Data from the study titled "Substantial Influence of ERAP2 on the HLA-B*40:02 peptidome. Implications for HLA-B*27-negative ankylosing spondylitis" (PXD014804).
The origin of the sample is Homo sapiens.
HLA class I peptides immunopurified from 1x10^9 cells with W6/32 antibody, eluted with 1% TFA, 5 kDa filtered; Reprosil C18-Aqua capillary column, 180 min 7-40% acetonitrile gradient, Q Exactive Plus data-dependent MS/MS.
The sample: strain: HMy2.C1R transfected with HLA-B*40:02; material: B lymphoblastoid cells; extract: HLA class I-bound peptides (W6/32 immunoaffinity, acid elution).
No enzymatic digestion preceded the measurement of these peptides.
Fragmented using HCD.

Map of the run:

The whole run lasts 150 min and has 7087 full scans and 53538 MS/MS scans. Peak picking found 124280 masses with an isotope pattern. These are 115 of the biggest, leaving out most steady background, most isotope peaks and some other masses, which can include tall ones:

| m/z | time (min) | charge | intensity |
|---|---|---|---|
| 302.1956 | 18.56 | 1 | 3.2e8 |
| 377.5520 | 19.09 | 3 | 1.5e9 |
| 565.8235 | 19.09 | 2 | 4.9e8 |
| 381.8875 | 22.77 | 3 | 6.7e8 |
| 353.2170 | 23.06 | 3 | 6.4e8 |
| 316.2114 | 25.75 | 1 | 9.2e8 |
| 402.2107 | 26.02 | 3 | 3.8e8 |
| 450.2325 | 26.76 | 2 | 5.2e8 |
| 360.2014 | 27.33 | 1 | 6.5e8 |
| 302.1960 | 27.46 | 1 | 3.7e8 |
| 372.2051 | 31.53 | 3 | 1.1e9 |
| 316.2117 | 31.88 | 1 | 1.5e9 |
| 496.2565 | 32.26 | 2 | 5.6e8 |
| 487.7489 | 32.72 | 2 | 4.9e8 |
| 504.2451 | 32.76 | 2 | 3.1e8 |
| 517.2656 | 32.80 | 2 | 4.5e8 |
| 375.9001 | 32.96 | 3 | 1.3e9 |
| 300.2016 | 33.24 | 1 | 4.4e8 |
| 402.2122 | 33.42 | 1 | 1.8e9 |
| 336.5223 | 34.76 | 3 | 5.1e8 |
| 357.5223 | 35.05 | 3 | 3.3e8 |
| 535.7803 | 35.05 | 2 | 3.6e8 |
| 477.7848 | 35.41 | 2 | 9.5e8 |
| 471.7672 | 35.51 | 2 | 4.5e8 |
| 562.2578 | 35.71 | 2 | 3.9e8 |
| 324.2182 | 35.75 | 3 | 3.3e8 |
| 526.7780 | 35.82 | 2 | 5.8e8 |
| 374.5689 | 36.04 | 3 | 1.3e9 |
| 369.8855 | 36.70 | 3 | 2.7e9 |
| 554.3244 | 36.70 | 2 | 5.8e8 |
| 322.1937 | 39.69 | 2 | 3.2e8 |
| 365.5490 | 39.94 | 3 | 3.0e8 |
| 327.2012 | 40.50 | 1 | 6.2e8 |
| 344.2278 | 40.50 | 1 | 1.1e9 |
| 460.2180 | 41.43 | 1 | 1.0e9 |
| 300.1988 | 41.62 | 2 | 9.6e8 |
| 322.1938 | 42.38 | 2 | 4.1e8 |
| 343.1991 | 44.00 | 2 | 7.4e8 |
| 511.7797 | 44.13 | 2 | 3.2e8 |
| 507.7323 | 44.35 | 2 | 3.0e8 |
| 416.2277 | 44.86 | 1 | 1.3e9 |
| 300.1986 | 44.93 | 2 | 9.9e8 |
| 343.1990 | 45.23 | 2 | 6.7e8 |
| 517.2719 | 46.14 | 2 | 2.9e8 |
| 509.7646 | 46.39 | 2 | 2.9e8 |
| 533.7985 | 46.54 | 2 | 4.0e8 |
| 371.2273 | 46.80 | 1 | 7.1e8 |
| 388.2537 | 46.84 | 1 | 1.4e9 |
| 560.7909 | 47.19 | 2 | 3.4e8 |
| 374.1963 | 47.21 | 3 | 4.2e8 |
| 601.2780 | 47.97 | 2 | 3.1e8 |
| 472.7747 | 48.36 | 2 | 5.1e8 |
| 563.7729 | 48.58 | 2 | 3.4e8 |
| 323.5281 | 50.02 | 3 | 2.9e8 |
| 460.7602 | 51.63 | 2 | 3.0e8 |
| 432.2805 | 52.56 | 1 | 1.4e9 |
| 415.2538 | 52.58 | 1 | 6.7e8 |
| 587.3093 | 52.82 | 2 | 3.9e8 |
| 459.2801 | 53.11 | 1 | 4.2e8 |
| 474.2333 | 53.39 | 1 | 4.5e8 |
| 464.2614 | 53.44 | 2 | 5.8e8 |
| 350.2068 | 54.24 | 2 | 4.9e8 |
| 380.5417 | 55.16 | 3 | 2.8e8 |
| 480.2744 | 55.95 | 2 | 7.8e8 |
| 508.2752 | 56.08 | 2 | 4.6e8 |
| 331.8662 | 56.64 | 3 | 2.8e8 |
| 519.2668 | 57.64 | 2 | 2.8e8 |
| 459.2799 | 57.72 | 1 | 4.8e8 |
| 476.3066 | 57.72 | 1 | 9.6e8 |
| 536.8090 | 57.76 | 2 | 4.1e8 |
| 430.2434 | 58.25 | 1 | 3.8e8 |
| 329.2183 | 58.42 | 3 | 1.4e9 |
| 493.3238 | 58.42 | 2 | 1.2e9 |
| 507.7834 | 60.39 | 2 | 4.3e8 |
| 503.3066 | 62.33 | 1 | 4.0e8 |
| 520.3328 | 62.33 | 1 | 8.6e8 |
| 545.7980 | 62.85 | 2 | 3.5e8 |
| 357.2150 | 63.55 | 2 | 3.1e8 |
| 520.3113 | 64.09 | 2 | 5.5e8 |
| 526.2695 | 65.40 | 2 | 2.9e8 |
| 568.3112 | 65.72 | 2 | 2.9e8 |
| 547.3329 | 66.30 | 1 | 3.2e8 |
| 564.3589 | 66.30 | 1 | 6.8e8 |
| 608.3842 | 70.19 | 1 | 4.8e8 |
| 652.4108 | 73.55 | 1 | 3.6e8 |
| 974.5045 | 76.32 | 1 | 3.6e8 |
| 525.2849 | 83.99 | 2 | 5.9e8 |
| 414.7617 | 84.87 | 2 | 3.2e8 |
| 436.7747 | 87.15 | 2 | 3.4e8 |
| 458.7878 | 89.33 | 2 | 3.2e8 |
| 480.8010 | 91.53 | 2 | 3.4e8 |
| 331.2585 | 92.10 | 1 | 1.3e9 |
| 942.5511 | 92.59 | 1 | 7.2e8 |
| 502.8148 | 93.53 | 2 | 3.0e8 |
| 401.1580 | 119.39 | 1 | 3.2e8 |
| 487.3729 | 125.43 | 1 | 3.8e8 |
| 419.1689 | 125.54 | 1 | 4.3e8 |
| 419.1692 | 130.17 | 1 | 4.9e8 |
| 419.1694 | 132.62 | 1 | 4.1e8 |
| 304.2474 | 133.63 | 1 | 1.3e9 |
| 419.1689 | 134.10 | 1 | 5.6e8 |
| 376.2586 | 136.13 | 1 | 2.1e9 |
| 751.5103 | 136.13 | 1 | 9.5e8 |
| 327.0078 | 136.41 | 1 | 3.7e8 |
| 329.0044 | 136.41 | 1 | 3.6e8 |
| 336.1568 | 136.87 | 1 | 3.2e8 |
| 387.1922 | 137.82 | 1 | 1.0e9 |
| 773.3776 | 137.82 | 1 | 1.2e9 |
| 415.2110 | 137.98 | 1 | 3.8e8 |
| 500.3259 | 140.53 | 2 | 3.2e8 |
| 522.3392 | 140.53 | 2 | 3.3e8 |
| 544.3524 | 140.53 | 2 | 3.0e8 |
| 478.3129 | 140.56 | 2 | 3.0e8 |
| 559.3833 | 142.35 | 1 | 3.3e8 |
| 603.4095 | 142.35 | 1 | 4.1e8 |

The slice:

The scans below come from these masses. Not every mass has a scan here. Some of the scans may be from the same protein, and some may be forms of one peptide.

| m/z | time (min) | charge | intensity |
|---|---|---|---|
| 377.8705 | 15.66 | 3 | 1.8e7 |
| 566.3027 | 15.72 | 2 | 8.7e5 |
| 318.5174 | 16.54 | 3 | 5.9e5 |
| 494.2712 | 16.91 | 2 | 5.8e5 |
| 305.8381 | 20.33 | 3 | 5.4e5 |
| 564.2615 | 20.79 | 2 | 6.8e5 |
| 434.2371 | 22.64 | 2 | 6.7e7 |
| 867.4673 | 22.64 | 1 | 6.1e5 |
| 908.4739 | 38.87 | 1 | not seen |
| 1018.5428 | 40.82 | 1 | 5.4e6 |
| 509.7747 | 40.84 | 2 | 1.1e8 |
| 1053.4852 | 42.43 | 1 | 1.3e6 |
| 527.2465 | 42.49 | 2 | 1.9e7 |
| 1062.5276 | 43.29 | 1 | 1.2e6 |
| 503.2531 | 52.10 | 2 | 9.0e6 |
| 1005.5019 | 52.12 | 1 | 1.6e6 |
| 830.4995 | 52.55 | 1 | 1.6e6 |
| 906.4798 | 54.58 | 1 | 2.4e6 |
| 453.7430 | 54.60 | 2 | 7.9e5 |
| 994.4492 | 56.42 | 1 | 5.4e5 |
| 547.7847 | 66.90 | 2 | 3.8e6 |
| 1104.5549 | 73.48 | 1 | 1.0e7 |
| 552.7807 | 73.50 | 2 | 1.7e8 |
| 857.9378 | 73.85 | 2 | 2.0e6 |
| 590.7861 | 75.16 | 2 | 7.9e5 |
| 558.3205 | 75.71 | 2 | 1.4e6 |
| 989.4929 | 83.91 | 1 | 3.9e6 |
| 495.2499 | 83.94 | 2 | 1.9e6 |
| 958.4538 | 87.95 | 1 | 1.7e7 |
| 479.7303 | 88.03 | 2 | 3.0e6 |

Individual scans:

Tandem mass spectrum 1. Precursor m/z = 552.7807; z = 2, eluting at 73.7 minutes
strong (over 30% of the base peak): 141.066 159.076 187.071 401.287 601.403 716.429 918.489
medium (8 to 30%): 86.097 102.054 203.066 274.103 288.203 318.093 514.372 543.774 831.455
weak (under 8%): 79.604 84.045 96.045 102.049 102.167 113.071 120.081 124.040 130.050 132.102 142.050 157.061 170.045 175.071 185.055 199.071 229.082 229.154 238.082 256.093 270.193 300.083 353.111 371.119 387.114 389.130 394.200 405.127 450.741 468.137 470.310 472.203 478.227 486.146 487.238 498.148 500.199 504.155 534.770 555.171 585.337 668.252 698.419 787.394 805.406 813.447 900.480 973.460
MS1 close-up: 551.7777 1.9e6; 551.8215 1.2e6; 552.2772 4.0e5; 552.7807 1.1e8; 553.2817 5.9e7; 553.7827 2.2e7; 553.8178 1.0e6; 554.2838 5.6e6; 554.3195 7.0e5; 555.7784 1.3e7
Matches: {"GESDDSILRL": 0.99}
Ion assignments: 132.102 (y1); 288.203 (y2); 401.287 (y3); 514.372 (y4); 601.403 (y5); 716.429 (y6); 831.455 (y7); 918.489 (y8); 187.071 (b2); 274.103 (b3); 389.130 (b4); 504.155 (b5); 973.460 (b9); 270.193 (y2-H2O); 698.419 (y6-H2O); 813.447 (y7-H2O); 900.480 (y8-H2O); 450.741 (y8-H2O 2+); 256.093 (b3-H2O); 371.119 (b4-H2O); 486.146 (b5-H2O); 478.227 (b9-H2O 2+); 159.076 (a2); 543.774 (precursor-H2O 2+); 175.071 (internal SD-CO); 185.055 (internal SD-H2O); 203.066 (internal SD); 300.083 (internal SDD-H2O); 318.093 (internal SDD); 405.127 (internal SDDS); 470.310 (internal SILR); 84.045 (immonium E-H2O); 86.097 (immonium L/I); 102.054 (immonium E)

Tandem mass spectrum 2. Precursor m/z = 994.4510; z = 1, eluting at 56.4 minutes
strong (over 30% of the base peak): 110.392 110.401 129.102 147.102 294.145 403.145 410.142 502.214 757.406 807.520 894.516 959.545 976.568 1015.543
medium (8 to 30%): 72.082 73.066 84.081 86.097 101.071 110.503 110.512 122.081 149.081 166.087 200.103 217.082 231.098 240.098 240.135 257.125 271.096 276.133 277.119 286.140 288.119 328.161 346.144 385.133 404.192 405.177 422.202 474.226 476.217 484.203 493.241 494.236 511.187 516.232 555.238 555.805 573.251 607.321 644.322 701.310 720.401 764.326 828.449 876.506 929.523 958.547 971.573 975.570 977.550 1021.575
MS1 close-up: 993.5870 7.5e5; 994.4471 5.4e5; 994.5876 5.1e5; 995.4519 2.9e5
Matches: {"SEADVAQQF": 0.99}
Ion assignments: 166.087 (y1); 294.145 (y2); 422.202 (y3); 493.241 (y4); 217.082 (b2); 288.119 (b3); 403.145 (b4); 502.214 (b5); 573.251 (b6); 701.310 (b7); 276.133 (y2-H2O); 404.192 (y3-H2O); 476.217 (y4-NH3); 385.133 (b4-H2O); 484.203 (b5-H2O); 555.238 (b6-H2O); 72.082 (immonium V); 101.071 (immonium Q)
Probable second peptide in the scan: GEHGLIIRV (1+), giving 494.236 (b5); 607.321 (b6); 720.401 (b7); 807.520 (y7); 876.506 (b8)

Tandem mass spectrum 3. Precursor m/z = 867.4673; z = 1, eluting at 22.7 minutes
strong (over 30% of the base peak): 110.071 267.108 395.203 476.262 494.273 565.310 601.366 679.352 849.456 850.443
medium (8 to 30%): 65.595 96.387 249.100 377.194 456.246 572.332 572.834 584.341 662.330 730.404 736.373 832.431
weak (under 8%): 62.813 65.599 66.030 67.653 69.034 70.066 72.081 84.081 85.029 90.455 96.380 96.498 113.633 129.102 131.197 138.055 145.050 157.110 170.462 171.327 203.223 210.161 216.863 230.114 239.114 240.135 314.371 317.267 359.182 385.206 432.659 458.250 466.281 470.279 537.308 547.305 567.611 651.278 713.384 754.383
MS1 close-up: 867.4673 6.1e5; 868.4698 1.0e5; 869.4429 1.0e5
Matches: {"HEKVANGL": 0.99}
Ion assignments: 601.366 (y6); 730.404 (y7); 267.108 (b2); 395.203 (b3); 494.273 (b4); 565.310 (b5); 679.352 (b6); 736.373 (b7); 456.246 (y5-NH3); 584.341 (y6-NH3); 713.384 (y7-NH3); 476.262 (b4-H2O); 662.330 (b6-NH3); 239.114 (a2); 849.456 (precursor-H2O); 850.443 (precursor-NH3); 72.081 (immonium V); 84.081 (immonium K-NH3); 110.071 (immonium H)

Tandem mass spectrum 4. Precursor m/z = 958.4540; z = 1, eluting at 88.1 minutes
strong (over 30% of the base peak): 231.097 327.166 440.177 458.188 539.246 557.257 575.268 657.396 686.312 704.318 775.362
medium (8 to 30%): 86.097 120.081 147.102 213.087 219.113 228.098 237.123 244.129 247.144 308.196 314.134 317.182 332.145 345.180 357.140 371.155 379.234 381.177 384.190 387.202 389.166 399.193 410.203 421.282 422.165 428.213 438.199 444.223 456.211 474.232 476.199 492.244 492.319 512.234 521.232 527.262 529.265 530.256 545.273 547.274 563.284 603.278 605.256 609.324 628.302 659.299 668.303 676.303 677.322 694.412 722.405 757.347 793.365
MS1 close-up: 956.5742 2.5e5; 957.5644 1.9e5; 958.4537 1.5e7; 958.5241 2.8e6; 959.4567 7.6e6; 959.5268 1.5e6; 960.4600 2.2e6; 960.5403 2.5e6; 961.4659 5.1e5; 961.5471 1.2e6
Matches: {"TETGSVFAF": 0.99}
Ion assignments: 237.123 (y2); 384.190 (y3); 231.097 (b2); 332.145 (b3); 389.166 (b4); 476.199 (b5); 575.268 (b6); 793.365 (b8); 219.113 (y2-H2O); 371.155 (b4-H2O); 458.188 (b5-H2O); 557.257 (b6-H2O); 704.318 (b7-H2O); 775.362 (b8-H2O); 547.274 (a6); 244.129 (internal GSV); 345.180 (internal TGSV); 120.081 (immonium F)

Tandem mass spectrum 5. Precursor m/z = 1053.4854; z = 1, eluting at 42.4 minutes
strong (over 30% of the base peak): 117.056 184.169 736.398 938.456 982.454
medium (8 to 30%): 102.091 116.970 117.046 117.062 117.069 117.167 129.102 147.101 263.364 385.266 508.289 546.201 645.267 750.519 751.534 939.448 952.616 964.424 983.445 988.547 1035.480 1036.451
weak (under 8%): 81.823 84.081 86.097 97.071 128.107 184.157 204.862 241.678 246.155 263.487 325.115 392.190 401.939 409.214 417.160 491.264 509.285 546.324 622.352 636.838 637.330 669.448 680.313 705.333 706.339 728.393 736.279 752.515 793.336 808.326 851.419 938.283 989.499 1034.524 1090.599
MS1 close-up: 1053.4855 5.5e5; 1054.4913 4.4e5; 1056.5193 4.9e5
Matches: {"DSDVEVYRA": 0.98}
Ion assignments: 246.155 (y2); 409.214 (y3); 508.289 (y4); 637.330 (y5); 736.398 (y6); 851.419 (y7); 938.456 (y8); 417.160 (b4); 546.201 (b5); 645.267 (b6); 808.326 (b7); 964.424 (b8); 491.264 (y4-NH3); 1035.480 (precursor-H2O); 1036.451 (precursor-NH3)

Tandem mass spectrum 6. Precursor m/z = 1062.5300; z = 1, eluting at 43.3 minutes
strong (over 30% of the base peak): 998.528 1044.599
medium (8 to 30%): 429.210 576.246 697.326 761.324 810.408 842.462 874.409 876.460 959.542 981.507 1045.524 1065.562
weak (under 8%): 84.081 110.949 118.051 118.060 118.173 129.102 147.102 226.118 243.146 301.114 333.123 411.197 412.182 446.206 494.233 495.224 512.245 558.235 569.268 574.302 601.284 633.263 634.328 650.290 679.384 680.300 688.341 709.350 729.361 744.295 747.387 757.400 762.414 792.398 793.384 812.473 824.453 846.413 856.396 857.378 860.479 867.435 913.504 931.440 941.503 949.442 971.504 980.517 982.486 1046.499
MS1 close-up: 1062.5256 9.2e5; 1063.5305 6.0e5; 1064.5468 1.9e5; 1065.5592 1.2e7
Matches: {"GENKM[Oxidation]GQLGL": 0.99}
Ion assignments: 634.328 (y6); 762.414 (y7); 876.460 (y8); 301.114 (b3); 429.210 (b4); 576.246 (b5); 633.263 (b6); 761.324 (b7); 874.409 (b8); 941.503 (y9-CH4SO); 512.245 (b5-CH4SO); 558.235 (b5-H2O); 569.268 (b6-CH4SO); 697.326 (b7-CH4SO); 744.295 (b7-NH3); 810.408 (b8-CH4SO); 856.396 (b8-H2O); 857.378 (b8-NH3); 867.435 (b9-CH4SO); 846.413 (a8); 998.528 (precursor-CH4SO); 333.123 (internal M[Oxidation]GQ); 446.206 (internal M[Oxidation]GQL); 84.081 (immonium K-NH3)

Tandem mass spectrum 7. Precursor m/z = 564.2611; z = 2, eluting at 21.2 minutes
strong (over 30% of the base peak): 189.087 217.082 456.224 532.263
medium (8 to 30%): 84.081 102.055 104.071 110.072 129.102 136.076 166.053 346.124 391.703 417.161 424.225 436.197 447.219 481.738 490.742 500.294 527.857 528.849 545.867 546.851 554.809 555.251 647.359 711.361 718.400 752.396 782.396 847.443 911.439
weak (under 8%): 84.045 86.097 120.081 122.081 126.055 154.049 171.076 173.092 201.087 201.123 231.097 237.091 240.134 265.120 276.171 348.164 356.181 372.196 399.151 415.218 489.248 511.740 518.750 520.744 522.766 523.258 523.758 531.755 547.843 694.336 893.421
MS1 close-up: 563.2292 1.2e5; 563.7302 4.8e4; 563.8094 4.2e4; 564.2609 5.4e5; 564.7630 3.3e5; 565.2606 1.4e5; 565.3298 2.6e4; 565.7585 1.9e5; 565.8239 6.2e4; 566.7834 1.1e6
Matches: {"SEEAFKNRM[Oxidation]": 0.99}
Ion assignments: 166.053 (y1); 436.197 (y3); 711.361 (y5); 356.181 (y5 2+); 782.396 (y6); 391.703 (y6 2+); 911.439 (y7); 456.224 (y7 2+); 520.744 (y8 2+); 217.082 (b2); 346.124 (b3); 417.161 (b4); 481.738 (b8 2+); 372.196 (y3-CH4SO); 500.294 (y4-CH4SO); 647.359 (y5-CH4SO); 694.336 (y5-NH3); 718.400 (y6-CH4SO); 847.443 (y7-CH4SO); 893.421 (y7-H2O); 424.225 (y7-CH4SO 2+); 447.219 (y7-H2O 2+); 511.740 (y8-H2O 2+); 399.151 (b4-H2O); 189.087 (a2); 532.263 (precursor-CH4SO 2+); 555.251 (precursor-H2O 2+); 173.092 (internal EA-CO); 201.087 (internal EA); 276.171 (internal FK); 84.045 (immonium E-H2O); 84.081 (immonium K-NH3); 102.055 (immonium E); 120.081 (immonium F)

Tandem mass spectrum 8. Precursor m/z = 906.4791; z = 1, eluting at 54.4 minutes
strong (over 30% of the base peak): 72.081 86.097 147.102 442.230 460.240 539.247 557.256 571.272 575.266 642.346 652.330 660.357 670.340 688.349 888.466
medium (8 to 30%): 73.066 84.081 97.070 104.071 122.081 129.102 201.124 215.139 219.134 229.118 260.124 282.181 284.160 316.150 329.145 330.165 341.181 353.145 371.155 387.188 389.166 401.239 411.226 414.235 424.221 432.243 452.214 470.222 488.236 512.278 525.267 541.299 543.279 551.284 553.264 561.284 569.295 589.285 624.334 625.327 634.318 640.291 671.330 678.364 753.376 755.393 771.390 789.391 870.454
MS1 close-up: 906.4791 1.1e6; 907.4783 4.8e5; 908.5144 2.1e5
Matches: {"VETGTSITV": 0.99}
Ion assignments: 219.134 (y2); 678.364 (y7); 229.118 (b2); 330.165 (b3); 387.188 (b4); 488.236 (b5); 575.266 (b6); 688.349 (b7); 789.391 (b8); 401.239 (y4-H2O); 660.357 (y7-H2O); 470.222 (b5-H2O); 557.256 (b6-H2O); 670.340 (b7-H2O); 771.390 (b8-H2O); 201.124 (a2); 460.240 (a5); 888.466 (precursor-H2O); 260.124 (internal TGT); 389.166 (internal ETGT); 72.081 (immonium V); 86.097 (immonium L/I)

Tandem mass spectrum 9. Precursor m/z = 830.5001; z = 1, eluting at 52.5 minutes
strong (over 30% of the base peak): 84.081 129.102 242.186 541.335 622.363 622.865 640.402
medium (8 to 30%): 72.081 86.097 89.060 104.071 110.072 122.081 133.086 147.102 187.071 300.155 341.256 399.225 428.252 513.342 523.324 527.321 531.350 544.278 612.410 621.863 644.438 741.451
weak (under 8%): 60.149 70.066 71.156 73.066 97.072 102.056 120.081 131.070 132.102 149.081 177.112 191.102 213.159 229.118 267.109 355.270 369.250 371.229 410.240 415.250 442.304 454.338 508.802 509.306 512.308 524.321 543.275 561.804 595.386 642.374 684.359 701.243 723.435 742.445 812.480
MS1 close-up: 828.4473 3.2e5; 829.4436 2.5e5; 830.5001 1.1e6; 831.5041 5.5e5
Matches: {"GELKLVTA": 0.99}
Ion assignments: 191.102 (y2); 531.350 (y5); 644.438 (y6); 187.071 (b2); 300.155 (b3); 428.252 (b4); 541.335 (b5); 640.402 (b6); 741.451 (b7); 513.342 (y5-H2O); 410.240 (b4-H2O); 523.324 (b5-H2O); 723.435 (b7-H2O); 612.410 (a6); 341.256 (internal KLV); 355.270 (internal LKL); 371.229 (internal ELK); 442.304 (internal KLVT); 454.338 (internal LKLV); 72.081 (immonium V); 84.081 (immonium K-NH3); 86.097 (immonium L/I); 102.056 (immonium E)

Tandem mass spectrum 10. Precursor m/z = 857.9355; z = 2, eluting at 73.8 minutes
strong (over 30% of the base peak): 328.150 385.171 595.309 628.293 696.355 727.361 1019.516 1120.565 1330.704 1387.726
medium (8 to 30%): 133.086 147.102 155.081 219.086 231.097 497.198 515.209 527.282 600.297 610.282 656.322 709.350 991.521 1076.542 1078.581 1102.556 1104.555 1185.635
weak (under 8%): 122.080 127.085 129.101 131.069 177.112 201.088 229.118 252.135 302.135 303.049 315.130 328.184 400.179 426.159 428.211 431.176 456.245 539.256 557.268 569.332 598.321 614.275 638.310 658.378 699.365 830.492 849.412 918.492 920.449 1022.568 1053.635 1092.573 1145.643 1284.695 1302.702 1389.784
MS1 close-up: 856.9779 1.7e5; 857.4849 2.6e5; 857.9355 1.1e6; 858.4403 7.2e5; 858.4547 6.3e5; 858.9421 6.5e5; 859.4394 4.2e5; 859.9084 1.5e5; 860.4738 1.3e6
Matches: {"SDVEVYRAVTPLGPPD": 0.99}
Ion assignments: 231.097 (y2); 328.150 (y3); 385.171 (y4); 595.309 (y6); 696.355 (y7); 1022.568 (y10); 1185.635 (y11); 1284.695 (y12); 302.135 (b3); 431.176 (b4); 849.412 (b7); 920.449 (b8); 1019.516 (b9); 1120.565 (b10); 1330.704 (b12); 1387.726 (b13); 1102.556 (b10-H2O); 991.521 (a9); 1092.573 (a10); 1302.702 (a12); 127.085 (internal GP-CO); 155.081 (internal GP); 229.118 (internal VE); 252.135 (internal GPP)

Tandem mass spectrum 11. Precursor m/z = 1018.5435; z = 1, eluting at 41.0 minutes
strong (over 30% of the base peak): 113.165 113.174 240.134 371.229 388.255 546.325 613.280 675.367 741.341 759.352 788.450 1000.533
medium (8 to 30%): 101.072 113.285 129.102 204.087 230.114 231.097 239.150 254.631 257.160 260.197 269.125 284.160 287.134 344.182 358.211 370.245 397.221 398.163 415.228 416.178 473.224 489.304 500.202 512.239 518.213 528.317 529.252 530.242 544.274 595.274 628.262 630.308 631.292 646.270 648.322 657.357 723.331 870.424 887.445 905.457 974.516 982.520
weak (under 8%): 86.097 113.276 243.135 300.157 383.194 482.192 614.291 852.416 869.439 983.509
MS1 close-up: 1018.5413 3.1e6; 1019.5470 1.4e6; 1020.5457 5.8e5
Matches: {"TEIEGTQKL": 0.99}
Ion assignments: 260.197 (y2); 388.255 (y3); 489.304 (y4); 546.325 (y5); 675.367 (y6); 788.450 (y7); 231.097 (b2); 344.182 (b3); 473.224 (b4); 530.242 (b5); 631.292 (b6); 759.352 (b7); 887.445 (b8); 370.245 (y3-H2O); 528.317 (y5-H2O); 657.357 (y6-H2O); 512.239 (b5-H2O); 613.280 (b6-H2O); 741.341 (b7-H2O); 869.439 (b8-H2O); 870.424 (b8-NH3); 1000.533 (precursor-H2O); 230.114 (internal TQ); 243.135 (internal EI); 257.160 (internal QK); 269.125 (internal GTQ-H2O); 287.134 (internal GTQ); 300.157 (internal IEG); 358.211 (internal TQK); 415.228 (internal GTQK); 416.178 (internal EGTQ); 86.097 (immonium L/I); 101.072 (immonium Q)

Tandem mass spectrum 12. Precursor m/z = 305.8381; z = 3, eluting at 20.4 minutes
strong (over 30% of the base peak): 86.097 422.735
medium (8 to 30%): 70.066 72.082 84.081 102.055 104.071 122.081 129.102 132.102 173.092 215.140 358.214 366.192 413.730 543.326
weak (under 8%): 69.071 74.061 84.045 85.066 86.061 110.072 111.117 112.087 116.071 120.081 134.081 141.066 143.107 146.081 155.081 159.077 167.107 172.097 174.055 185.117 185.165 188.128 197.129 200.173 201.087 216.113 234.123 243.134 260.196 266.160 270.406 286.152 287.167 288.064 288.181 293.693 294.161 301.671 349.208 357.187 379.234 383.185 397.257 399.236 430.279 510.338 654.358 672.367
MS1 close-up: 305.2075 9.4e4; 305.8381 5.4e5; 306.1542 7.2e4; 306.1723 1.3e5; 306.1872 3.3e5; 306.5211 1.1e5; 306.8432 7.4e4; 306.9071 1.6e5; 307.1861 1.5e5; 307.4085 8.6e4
Matches: {"AEERARAL": 0.85}
Ion assignments: 132.102 (y1); 430.279 (y4); 293.693 (y5 2+); 358.214 (y6 2+); 422.735 (y7 2+); 201.087 (b2); 357.187 (b6 2+); 349.208 (y6-H2O 2+); 413.730 (y7-H2O 2+); 173.092 (a2); 286.152 (internal ER); 84.045 (immonium E-H2O); 86.097 (immonium L/I); 102.055 (immonium E); 112.087 (immonium R-NH3)

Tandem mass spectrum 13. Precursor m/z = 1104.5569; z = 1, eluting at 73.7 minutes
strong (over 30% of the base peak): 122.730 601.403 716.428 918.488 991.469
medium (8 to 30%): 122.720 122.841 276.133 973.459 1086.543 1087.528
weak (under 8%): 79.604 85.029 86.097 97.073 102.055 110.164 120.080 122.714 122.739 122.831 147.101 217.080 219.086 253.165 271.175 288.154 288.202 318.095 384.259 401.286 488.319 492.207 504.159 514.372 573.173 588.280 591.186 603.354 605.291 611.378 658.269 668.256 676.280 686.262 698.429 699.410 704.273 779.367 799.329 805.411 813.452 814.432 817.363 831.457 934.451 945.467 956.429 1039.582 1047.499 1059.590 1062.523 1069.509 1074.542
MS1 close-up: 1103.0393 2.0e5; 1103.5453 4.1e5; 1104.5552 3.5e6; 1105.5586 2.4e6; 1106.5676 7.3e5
The same neutral mass as scan 1, at another charge and at about the same time. The peaks in common include that scan's b9, y2, y3, y4, y5, y6, y7 and y8.
Matches: {"GESDDSILRL": 0.99}
Ion assignments: 288.202 (y2); 401.286 (y3); 514.372 (y4); 601.403 (y5); 716.428 (y6); 831.457 (y7); 918.488 (y8); 504.159 (b5); 591.186 (b6); 704.273 (b7); 817.363 (b8); 973.459 (b9); 699.410 (y6-NH3); 813.452 (y7-H2O); 814.432 (y7-NH3); 573.173 (b6-H2O); 686.262 (b7-H2O); 956.429 (b9-NH3); 676.280 (a7); 945.467 (a9); 1086.543 (precursor-H2O); 1087.528 (precursor-NH3); 217.080 (internal ES); 318.095 (internal SDD); 86.097 (immonium L/I); 102.055 (immonium E)

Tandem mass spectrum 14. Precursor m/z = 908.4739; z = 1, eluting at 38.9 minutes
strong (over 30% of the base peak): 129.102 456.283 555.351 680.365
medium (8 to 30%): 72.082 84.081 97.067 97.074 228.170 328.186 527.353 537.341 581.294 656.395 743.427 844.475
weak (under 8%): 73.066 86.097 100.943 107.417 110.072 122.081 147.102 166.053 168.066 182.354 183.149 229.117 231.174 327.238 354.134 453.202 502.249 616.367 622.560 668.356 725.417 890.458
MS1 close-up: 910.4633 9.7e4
Matches: {"IDVKVTSM[Oxidation]": 0.99}
Ion assignments: 166.053 (y1); 354.134 (y3); 453.202 (y4); 581.294 (y5); 680.365 (y6); 229.117 (b2); 328.186 (b3); 456.283 (b4); 555.351 (b5); 656.395 (b6); 743.427 (b7); 616.367 (y6-CH4SO); 537.341 (b5-H2O); 725.417 (b7-H2O); 527.353 (a5); 844.475 (precursor-CH4SO); 890.458 (precursor-H2O); 228.170 (internal VK); 327.238 (internal VKV); 72.082 (immonium V); 84.081 (immonium K-NH3); 86.097 (immonium L/I)

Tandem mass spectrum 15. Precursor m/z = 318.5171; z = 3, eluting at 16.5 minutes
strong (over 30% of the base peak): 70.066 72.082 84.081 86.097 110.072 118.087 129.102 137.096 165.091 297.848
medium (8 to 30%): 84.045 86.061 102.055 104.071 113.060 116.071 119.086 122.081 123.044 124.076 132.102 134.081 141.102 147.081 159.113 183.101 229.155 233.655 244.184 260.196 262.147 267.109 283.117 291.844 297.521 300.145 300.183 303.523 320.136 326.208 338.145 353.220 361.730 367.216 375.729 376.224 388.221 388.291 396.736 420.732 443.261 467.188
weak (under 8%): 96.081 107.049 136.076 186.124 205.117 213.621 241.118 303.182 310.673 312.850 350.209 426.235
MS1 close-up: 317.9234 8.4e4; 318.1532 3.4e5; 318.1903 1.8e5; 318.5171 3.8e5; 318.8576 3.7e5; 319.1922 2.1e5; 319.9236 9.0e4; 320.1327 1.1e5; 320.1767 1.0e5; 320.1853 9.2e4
Matches: {"HEAEVKKL": 0.90}
Ion assignments: 132.102 (y1); 260.196 (y2); 388.291 (y3); 244.184 (y4 2+); 267.109 (b2); 338.145 (b3); 467.188 (b4); 320.136 (b3-H2O); 72.082 (immonium V); 84.045 (immonium E-H2O); 84.081 (immonium K-NH3); 86.097 (immonium L/I); 102.055 (immonium E); 110.072 (immonium H)

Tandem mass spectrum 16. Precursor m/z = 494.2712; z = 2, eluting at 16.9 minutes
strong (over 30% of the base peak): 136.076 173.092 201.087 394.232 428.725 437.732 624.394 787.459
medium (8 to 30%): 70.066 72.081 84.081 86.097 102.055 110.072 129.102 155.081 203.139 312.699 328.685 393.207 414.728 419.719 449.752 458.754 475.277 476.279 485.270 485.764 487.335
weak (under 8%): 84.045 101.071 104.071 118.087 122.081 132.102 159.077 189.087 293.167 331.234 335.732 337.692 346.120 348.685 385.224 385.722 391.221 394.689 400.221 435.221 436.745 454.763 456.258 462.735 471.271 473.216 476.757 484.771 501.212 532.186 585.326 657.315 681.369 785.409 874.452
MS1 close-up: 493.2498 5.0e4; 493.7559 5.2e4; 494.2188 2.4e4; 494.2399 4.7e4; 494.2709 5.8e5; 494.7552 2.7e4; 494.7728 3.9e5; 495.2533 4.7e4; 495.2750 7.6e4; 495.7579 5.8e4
Matches: {"AEYHRKAL": 0.99}
Ion assignments: 132.102 (y1); 203.139 (y2); 331.234 (y3); 487.335 (y4); 624.394 (y5); 312.699 (y5 2+); 787.459 (y6); 394.232 (y6 2+); 458.754 (y7 2+); 201.087 (b2); 501.212 (b4); 657.315 (b5); 785.409 (b6); 393.207 (b6 2+); 428.725 (b7 2+); 385.722 (y6-NH3 2+); 449.752 (y7-H2O 2+); 419.719 (b7-H2O 2+); 173.092 (a2); 473.216 (a4); 485.270 (precursor-H2O 2+); 485.764 (precursor-NH3 2+); 585.326 (internal YHRK); 84.045 (immonium E-H2O); 84.081 (immonium K-NH3); 86.097 (immonium L/I); 102.055 (immonium E); 110.072 (immonium H); 136.076 (immonium Y)

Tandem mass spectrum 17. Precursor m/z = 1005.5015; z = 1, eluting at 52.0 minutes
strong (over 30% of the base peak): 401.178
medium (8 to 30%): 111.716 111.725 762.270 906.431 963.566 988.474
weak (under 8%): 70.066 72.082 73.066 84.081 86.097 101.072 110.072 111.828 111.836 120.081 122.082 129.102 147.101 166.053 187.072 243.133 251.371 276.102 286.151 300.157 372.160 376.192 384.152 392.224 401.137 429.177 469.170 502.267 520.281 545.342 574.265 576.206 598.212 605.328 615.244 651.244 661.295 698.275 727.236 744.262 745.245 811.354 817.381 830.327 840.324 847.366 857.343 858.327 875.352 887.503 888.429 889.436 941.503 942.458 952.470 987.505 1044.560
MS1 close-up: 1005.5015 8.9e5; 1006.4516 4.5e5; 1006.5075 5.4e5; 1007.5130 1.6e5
Matches: {"REDPYGVAV": 0.85}
Ion assignments: 605.328 (y6); 286.151 (b2); 401.178 (b3); 661.295 (b5); 817.381 (b7); 888.429 (b8); 988.474 (precursor-NH3); 70.066 (immonium P); 72.082 (immonium V)

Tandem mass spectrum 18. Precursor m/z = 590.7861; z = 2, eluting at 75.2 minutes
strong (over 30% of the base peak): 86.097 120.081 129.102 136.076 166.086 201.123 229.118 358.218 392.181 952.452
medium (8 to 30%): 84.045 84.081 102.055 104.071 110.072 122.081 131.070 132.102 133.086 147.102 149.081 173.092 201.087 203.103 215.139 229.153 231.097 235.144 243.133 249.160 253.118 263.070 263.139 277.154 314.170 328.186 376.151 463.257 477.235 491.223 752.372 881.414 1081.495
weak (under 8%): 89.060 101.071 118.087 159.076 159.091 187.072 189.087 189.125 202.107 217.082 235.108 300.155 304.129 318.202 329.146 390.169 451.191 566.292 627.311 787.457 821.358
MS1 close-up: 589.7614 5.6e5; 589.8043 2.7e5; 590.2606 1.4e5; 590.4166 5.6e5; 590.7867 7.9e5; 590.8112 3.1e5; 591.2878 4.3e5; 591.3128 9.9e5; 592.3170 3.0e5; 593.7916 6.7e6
Matches: {"VEAEWRYDL": 0.99}
Ion assignments: 132.102 (y1); 566.292 (y4); 752.372 (y5); 881.414 (y6); 952.452 (y7); 1081.495 (y8); 229.118 (b2); 300.155 (b3); 392.181 (y3-H2O); 201.123 (a2); 84.045 (immonium E-H2O); 86.097 (immonium L/I); 102.055 (immonium E); 136.076 (immonium Y); 159.091 (immonium W)

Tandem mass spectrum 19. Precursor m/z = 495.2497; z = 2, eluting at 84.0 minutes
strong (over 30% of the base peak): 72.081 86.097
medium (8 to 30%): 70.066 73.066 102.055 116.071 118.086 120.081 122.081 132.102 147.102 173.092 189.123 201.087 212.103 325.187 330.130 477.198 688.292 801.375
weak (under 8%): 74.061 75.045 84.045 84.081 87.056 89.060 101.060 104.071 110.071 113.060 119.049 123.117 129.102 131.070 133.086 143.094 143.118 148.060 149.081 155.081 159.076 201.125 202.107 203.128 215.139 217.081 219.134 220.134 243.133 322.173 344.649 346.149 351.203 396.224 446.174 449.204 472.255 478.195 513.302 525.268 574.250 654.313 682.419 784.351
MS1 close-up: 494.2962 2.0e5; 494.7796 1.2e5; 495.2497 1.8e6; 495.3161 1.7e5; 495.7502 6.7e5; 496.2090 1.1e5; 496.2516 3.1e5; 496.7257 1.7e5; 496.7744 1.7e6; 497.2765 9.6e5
Matches: {"AEEFPNLAV": 0.99}
Ion assignments: 118.086 (y1); 189.123 (y2); 513.302 (y5); 201.087 (b2); 330.130 (b3); 477.198 (b4); 574.250 (b5); 688.292 (b6); 801.375 (b7); 784.351 (b7-NH3); 173.092 (a2); 449.204 (a4); 212.103 (internal PN); 325.187 (internal PNL); 396.224 (internal PNLA); 472.255 (internal FPNL); 70.066 (immonium P); 72.081 (immonium V); 84.045 (immonium E-H2O); 86.097 (immonium L/I); 87.056 (immonium N); 102.055 (immonium E); 120.081 (immonium F)

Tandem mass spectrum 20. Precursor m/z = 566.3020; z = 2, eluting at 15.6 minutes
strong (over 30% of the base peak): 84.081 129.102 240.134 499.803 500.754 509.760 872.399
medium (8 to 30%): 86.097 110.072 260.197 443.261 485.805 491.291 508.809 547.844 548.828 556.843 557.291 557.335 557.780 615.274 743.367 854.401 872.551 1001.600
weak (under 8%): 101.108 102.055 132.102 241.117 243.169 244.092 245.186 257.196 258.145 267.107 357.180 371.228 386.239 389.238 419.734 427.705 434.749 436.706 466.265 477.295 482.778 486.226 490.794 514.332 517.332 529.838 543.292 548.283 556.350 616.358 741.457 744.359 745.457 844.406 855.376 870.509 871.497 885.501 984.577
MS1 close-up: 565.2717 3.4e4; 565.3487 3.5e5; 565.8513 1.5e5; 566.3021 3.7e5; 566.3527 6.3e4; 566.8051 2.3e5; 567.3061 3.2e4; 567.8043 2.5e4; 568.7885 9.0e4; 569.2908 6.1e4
Matches: {"AEREEKEKL": 0.99}
Ion assignments: 132.102 (y1); 260.197 (y2); 389.238 (y3); 517.332 (y4); 466.265 (y7 2+); 486.226 (b4); 615.274 (b5); 743.367 (b6); 872.399 (b7); 436.706 (b7 2+); 500.754 (b8 2+); 243.169 (y2-NH3); 371.228 (y3-H2O); 854.401 (b7-H2O); 855.376 (b7-NH3); 427.705 (b7-H2O 2+); 557.291 (precursor-H2O 2+); 557.780 (precursor-NH3 2+); 386.239 (internal KEK); 84.081 (immonium K-NH3); 86.097 (immonium L/I); 101.108 (immonium K); 102.055 (immonium E)

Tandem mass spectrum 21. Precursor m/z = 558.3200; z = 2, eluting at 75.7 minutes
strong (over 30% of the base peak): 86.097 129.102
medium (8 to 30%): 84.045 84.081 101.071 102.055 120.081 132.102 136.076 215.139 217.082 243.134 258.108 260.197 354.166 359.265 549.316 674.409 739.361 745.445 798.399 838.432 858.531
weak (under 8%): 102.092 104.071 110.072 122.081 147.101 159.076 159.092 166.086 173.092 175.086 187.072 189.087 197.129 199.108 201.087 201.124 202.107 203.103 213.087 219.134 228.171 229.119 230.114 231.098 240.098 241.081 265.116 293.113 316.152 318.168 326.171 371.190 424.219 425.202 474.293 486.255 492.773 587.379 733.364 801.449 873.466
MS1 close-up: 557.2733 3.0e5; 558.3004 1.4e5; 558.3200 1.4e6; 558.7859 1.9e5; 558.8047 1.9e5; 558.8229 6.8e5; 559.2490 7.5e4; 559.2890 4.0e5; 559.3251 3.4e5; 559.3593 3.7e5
Matches: {"QEIASLDVKI": 0.99}
Ion assignments: 132.102 (y1); 260.197 (y2); 359.265 (y3); 474.293 (y4); 587.379 (y5); 674.409 (y6); 745.445 (y7); 858.531 (y8); 258.108 (b2); 371.190 (b3); 492.773 (b9 2+); 240.098 (b2-H2O); 241.081 (b2-NH3); 354.166 (b3-NH3); 424.219 (b4-H2O); 425.202 (b4-NH3); 739.361 (b7-H2O); 838.432 (b8-H2O); 101.071 (a1); 230.114 (a2); 549.316 (precursor-H2O 2+); 159.076 (internal AS); 201.124 (internal SL); 215.139 (internal EI-CO); 228.171 (internal VK); 229.119 (internal LD); 243.134 (internal EI); 316.152 (internal SLD); 84.045 (immonium E-H2O); 84.081 (immonium K-NH3); 86.097 (immonium L/I); 102.055 (immonium E)

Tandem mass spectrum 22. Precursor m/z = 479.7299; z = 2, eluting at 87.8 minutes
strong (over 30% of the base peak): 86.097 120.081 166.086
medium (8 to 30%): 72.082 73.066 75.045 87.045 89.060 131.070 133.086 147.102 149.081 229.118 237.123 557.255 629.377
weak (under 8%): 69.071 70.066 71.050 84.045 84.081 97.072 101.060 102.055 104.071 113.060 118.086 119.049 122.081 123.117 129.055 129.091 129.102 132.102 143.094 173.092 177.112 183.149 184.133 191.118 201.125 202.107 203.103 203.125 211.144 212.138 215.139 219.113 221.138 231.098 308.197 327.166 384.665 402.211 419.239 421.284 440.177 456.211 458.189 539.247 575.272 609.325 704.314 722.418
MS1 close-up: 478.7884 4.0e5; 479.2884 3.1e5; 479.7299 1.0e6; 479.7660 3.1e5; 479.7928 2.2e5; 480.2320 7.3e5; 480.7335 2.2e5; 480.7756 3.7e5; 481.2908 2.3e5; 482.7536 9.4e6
The same neutral mass as scan 4, at another charge and at about the same time. Shared peaks include that scan's b2, b6 and y2.
Matches: {"TETGSVFAF": 0.98}
Ion assignments: 166.086 (y1); 237.123 (y2); 231.098 (b2); 575.272 (b6); 219.113 (y2-H2O); 458.189 (b5-H2O); 557.255 (b6-H2O); 704.314 (b7-H2O); 203.103 (a2); 72.082 (immonium V); 84.045 (immonium E-H2O); 102.055 (immonium E); 120.081 (immonium F)

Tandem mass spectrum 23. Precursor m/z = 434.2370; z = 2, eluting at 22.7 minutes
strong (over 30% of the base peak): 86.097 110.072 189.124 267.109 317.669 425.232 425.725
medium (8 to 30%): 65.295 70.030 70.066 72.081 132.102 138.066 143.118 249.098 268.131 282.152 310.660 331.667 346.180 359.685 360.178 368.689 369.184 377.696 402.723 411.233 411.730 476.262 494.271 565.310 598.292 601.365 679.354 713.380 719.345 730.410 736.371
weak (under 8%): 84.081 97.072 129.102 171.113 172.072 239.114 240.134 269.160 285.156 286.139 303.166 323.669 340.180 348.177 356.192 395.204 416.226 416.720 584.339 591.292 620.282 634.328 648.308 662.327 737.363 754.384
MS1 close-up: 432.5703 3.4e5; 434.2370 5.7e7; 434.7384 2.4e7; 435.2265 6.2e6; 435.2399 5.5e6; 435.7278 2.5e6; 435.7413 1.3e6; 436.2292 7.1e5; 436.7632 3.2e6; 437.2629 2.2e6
The same neutral mass as scan 3, in a different charge state and at about the same time. Recurring here: scan 3's b2, b3, b4, b5, b6, b7, y6 and y7.
Matches: {"HEKVANGL": 0.99}
Ion assignments: 132.102 (y1); 189.124 (y2); 303.166 (y3); 601.365 (y6); 730.410 (y7); 267.109 (b2); 395.204 (b3); 494.271 (b4); 565.310 (b5); 679.354 (b6); 340.180 (b6 2+); 736.371 (b7); 368.689 (b7 2+); 171.113 (y2-H2O); 285.156 (y3-H2O); 286.139 (y3-NH3); 356.192 (y4-H2O); 584.339 (y6-NH3); 713.380 (y7-NH3); 249.098 (b2-H2O); 476.262 (b4-H2O); 662.327 (b6-NH3); 331.667 (b6-NH3 2+); 719.345 (b7-NH3); 359.685 (b7-H2O 2+); 360.178 (b7-NH3 2+); 239.114 (a2); 425.232 (precursor-H2O 2+); 425.725 (precursor-NH3 2+); 172.072 (internal NG); 72.081 (immonium V); 84.081 (immonium K-NH3); 86.097 (immonium L/I); 110.072 (immonium H)

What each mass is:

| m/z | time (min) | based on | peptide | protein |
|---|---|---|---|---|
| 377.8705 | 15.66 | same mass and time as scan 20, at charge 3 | AEREEKEKL | CHAF1A |
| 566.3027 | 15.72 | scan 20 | AEREEKEKL | CHAF1A |
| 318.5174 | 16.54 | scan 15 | HEAEVKKL | CCDC102A |
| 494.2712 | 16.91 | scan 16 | AEYHRKAL | MORF4L2 |
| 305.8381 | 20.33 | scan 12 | AEERARAL | - |
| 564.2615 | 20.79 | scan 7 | SEEAFKNRM[Oxidation] | MORF4L2 |
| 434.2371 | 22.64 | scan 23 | HEKVANGL | ERGIC3 |
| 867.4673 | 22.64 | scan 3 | HEKVANGL | ERGIC3 |
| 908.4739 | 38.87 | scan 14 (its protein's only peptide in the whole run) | IDVKVTSM[Oxidation] | PLBD2 (rests on one peptide) |
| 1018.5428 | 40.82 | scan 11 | TEIEGTQKL | PTK2B |
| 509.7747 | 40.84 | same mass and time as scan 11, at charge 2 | TEIEGTQKL | PTK2B |
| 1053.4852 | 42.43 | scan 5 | DSDVEVYRA | HLA-DQB1 |
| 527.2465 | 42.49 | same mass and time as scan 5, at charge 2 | DSDVEVYRA | HLA-DQB1 |
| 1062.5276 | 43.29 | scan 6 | GENKM[Oxidation]GQLGL | RCC2 |
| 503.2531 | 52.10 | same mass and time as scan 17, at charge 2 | REDPYGVAV | TMEM165 |
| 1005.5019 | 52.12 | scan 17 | REDPYGVAV | TMEM165 |
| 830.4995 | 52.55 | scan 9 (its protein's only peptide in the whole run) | GELKLVTA | DTL (rests on one peptide) |
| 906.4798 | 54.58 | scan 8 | VETGTSITV | TMEM165 |
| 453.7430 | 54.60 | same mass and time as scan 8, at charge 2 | VETGTSITV | TMEM165 |
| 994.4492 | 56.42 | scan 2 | SEADVAQQF | TUBGCP3 |
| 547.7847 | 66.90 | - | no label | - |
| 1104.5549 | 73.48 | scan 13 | GESDDSILRL | RPS21 |
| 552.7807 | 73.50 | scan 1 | GESDDSILRL | RPS21 |
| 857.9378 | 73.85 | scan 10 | SDVEVYRAVTPLGPPD | HLA-DQB1 |
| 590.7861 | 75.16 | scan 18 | VEAEWRYDL | PTK2B |
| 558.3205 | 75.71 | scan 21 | QEIASLDVKI | SMARCD2 |
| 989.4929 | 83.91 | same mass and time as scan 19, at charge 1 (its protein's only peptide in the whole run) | AEEFPNLAV | SECISBP2 (rests on one peptide) |
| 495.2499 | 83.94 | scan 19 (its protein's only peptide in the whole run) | AEEFPNLAV | SECISBP2 (rests on one peptide) |
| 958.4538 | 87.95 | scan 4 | TETGSVFAF | RCC2 |
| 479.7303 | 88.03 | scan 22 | TETGSVFAF | RCC2 |

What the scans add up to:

- Scans 4, 6 and 22: 2 peptides of Protein RCC2 (RCC2, Q9P258). These scans cover residues 218-236 of its 522 residues.
- Scans 5 and 10: 2 peptides of HLA class II histocompatibility antigen, DQ beta 1 chain (HLA-DQB1, P01920). These scans cover residues 73-89 of its 261 residues.
- Scans 7 and 16: 2 peptides of Mortality factor 4-like protein 2 (MORF4L2, Q15014). These scans cover residues 111-119 and 281-288 of its 288 residues.
- Scans 8 and 17: 2 peptides of Putative divalent cation/proton antiporter TMEM165 (TMEM165, Q9HC07). These scans cover residues 216-224 and 263-271 of its 324 residues.
- Scans 11 and 18: 2 peptides of Protein-tyrosine kinase 2-beta (PTK2B, Q14289). These scans cover residues 123-131 and 937-945 of its 1009 residues.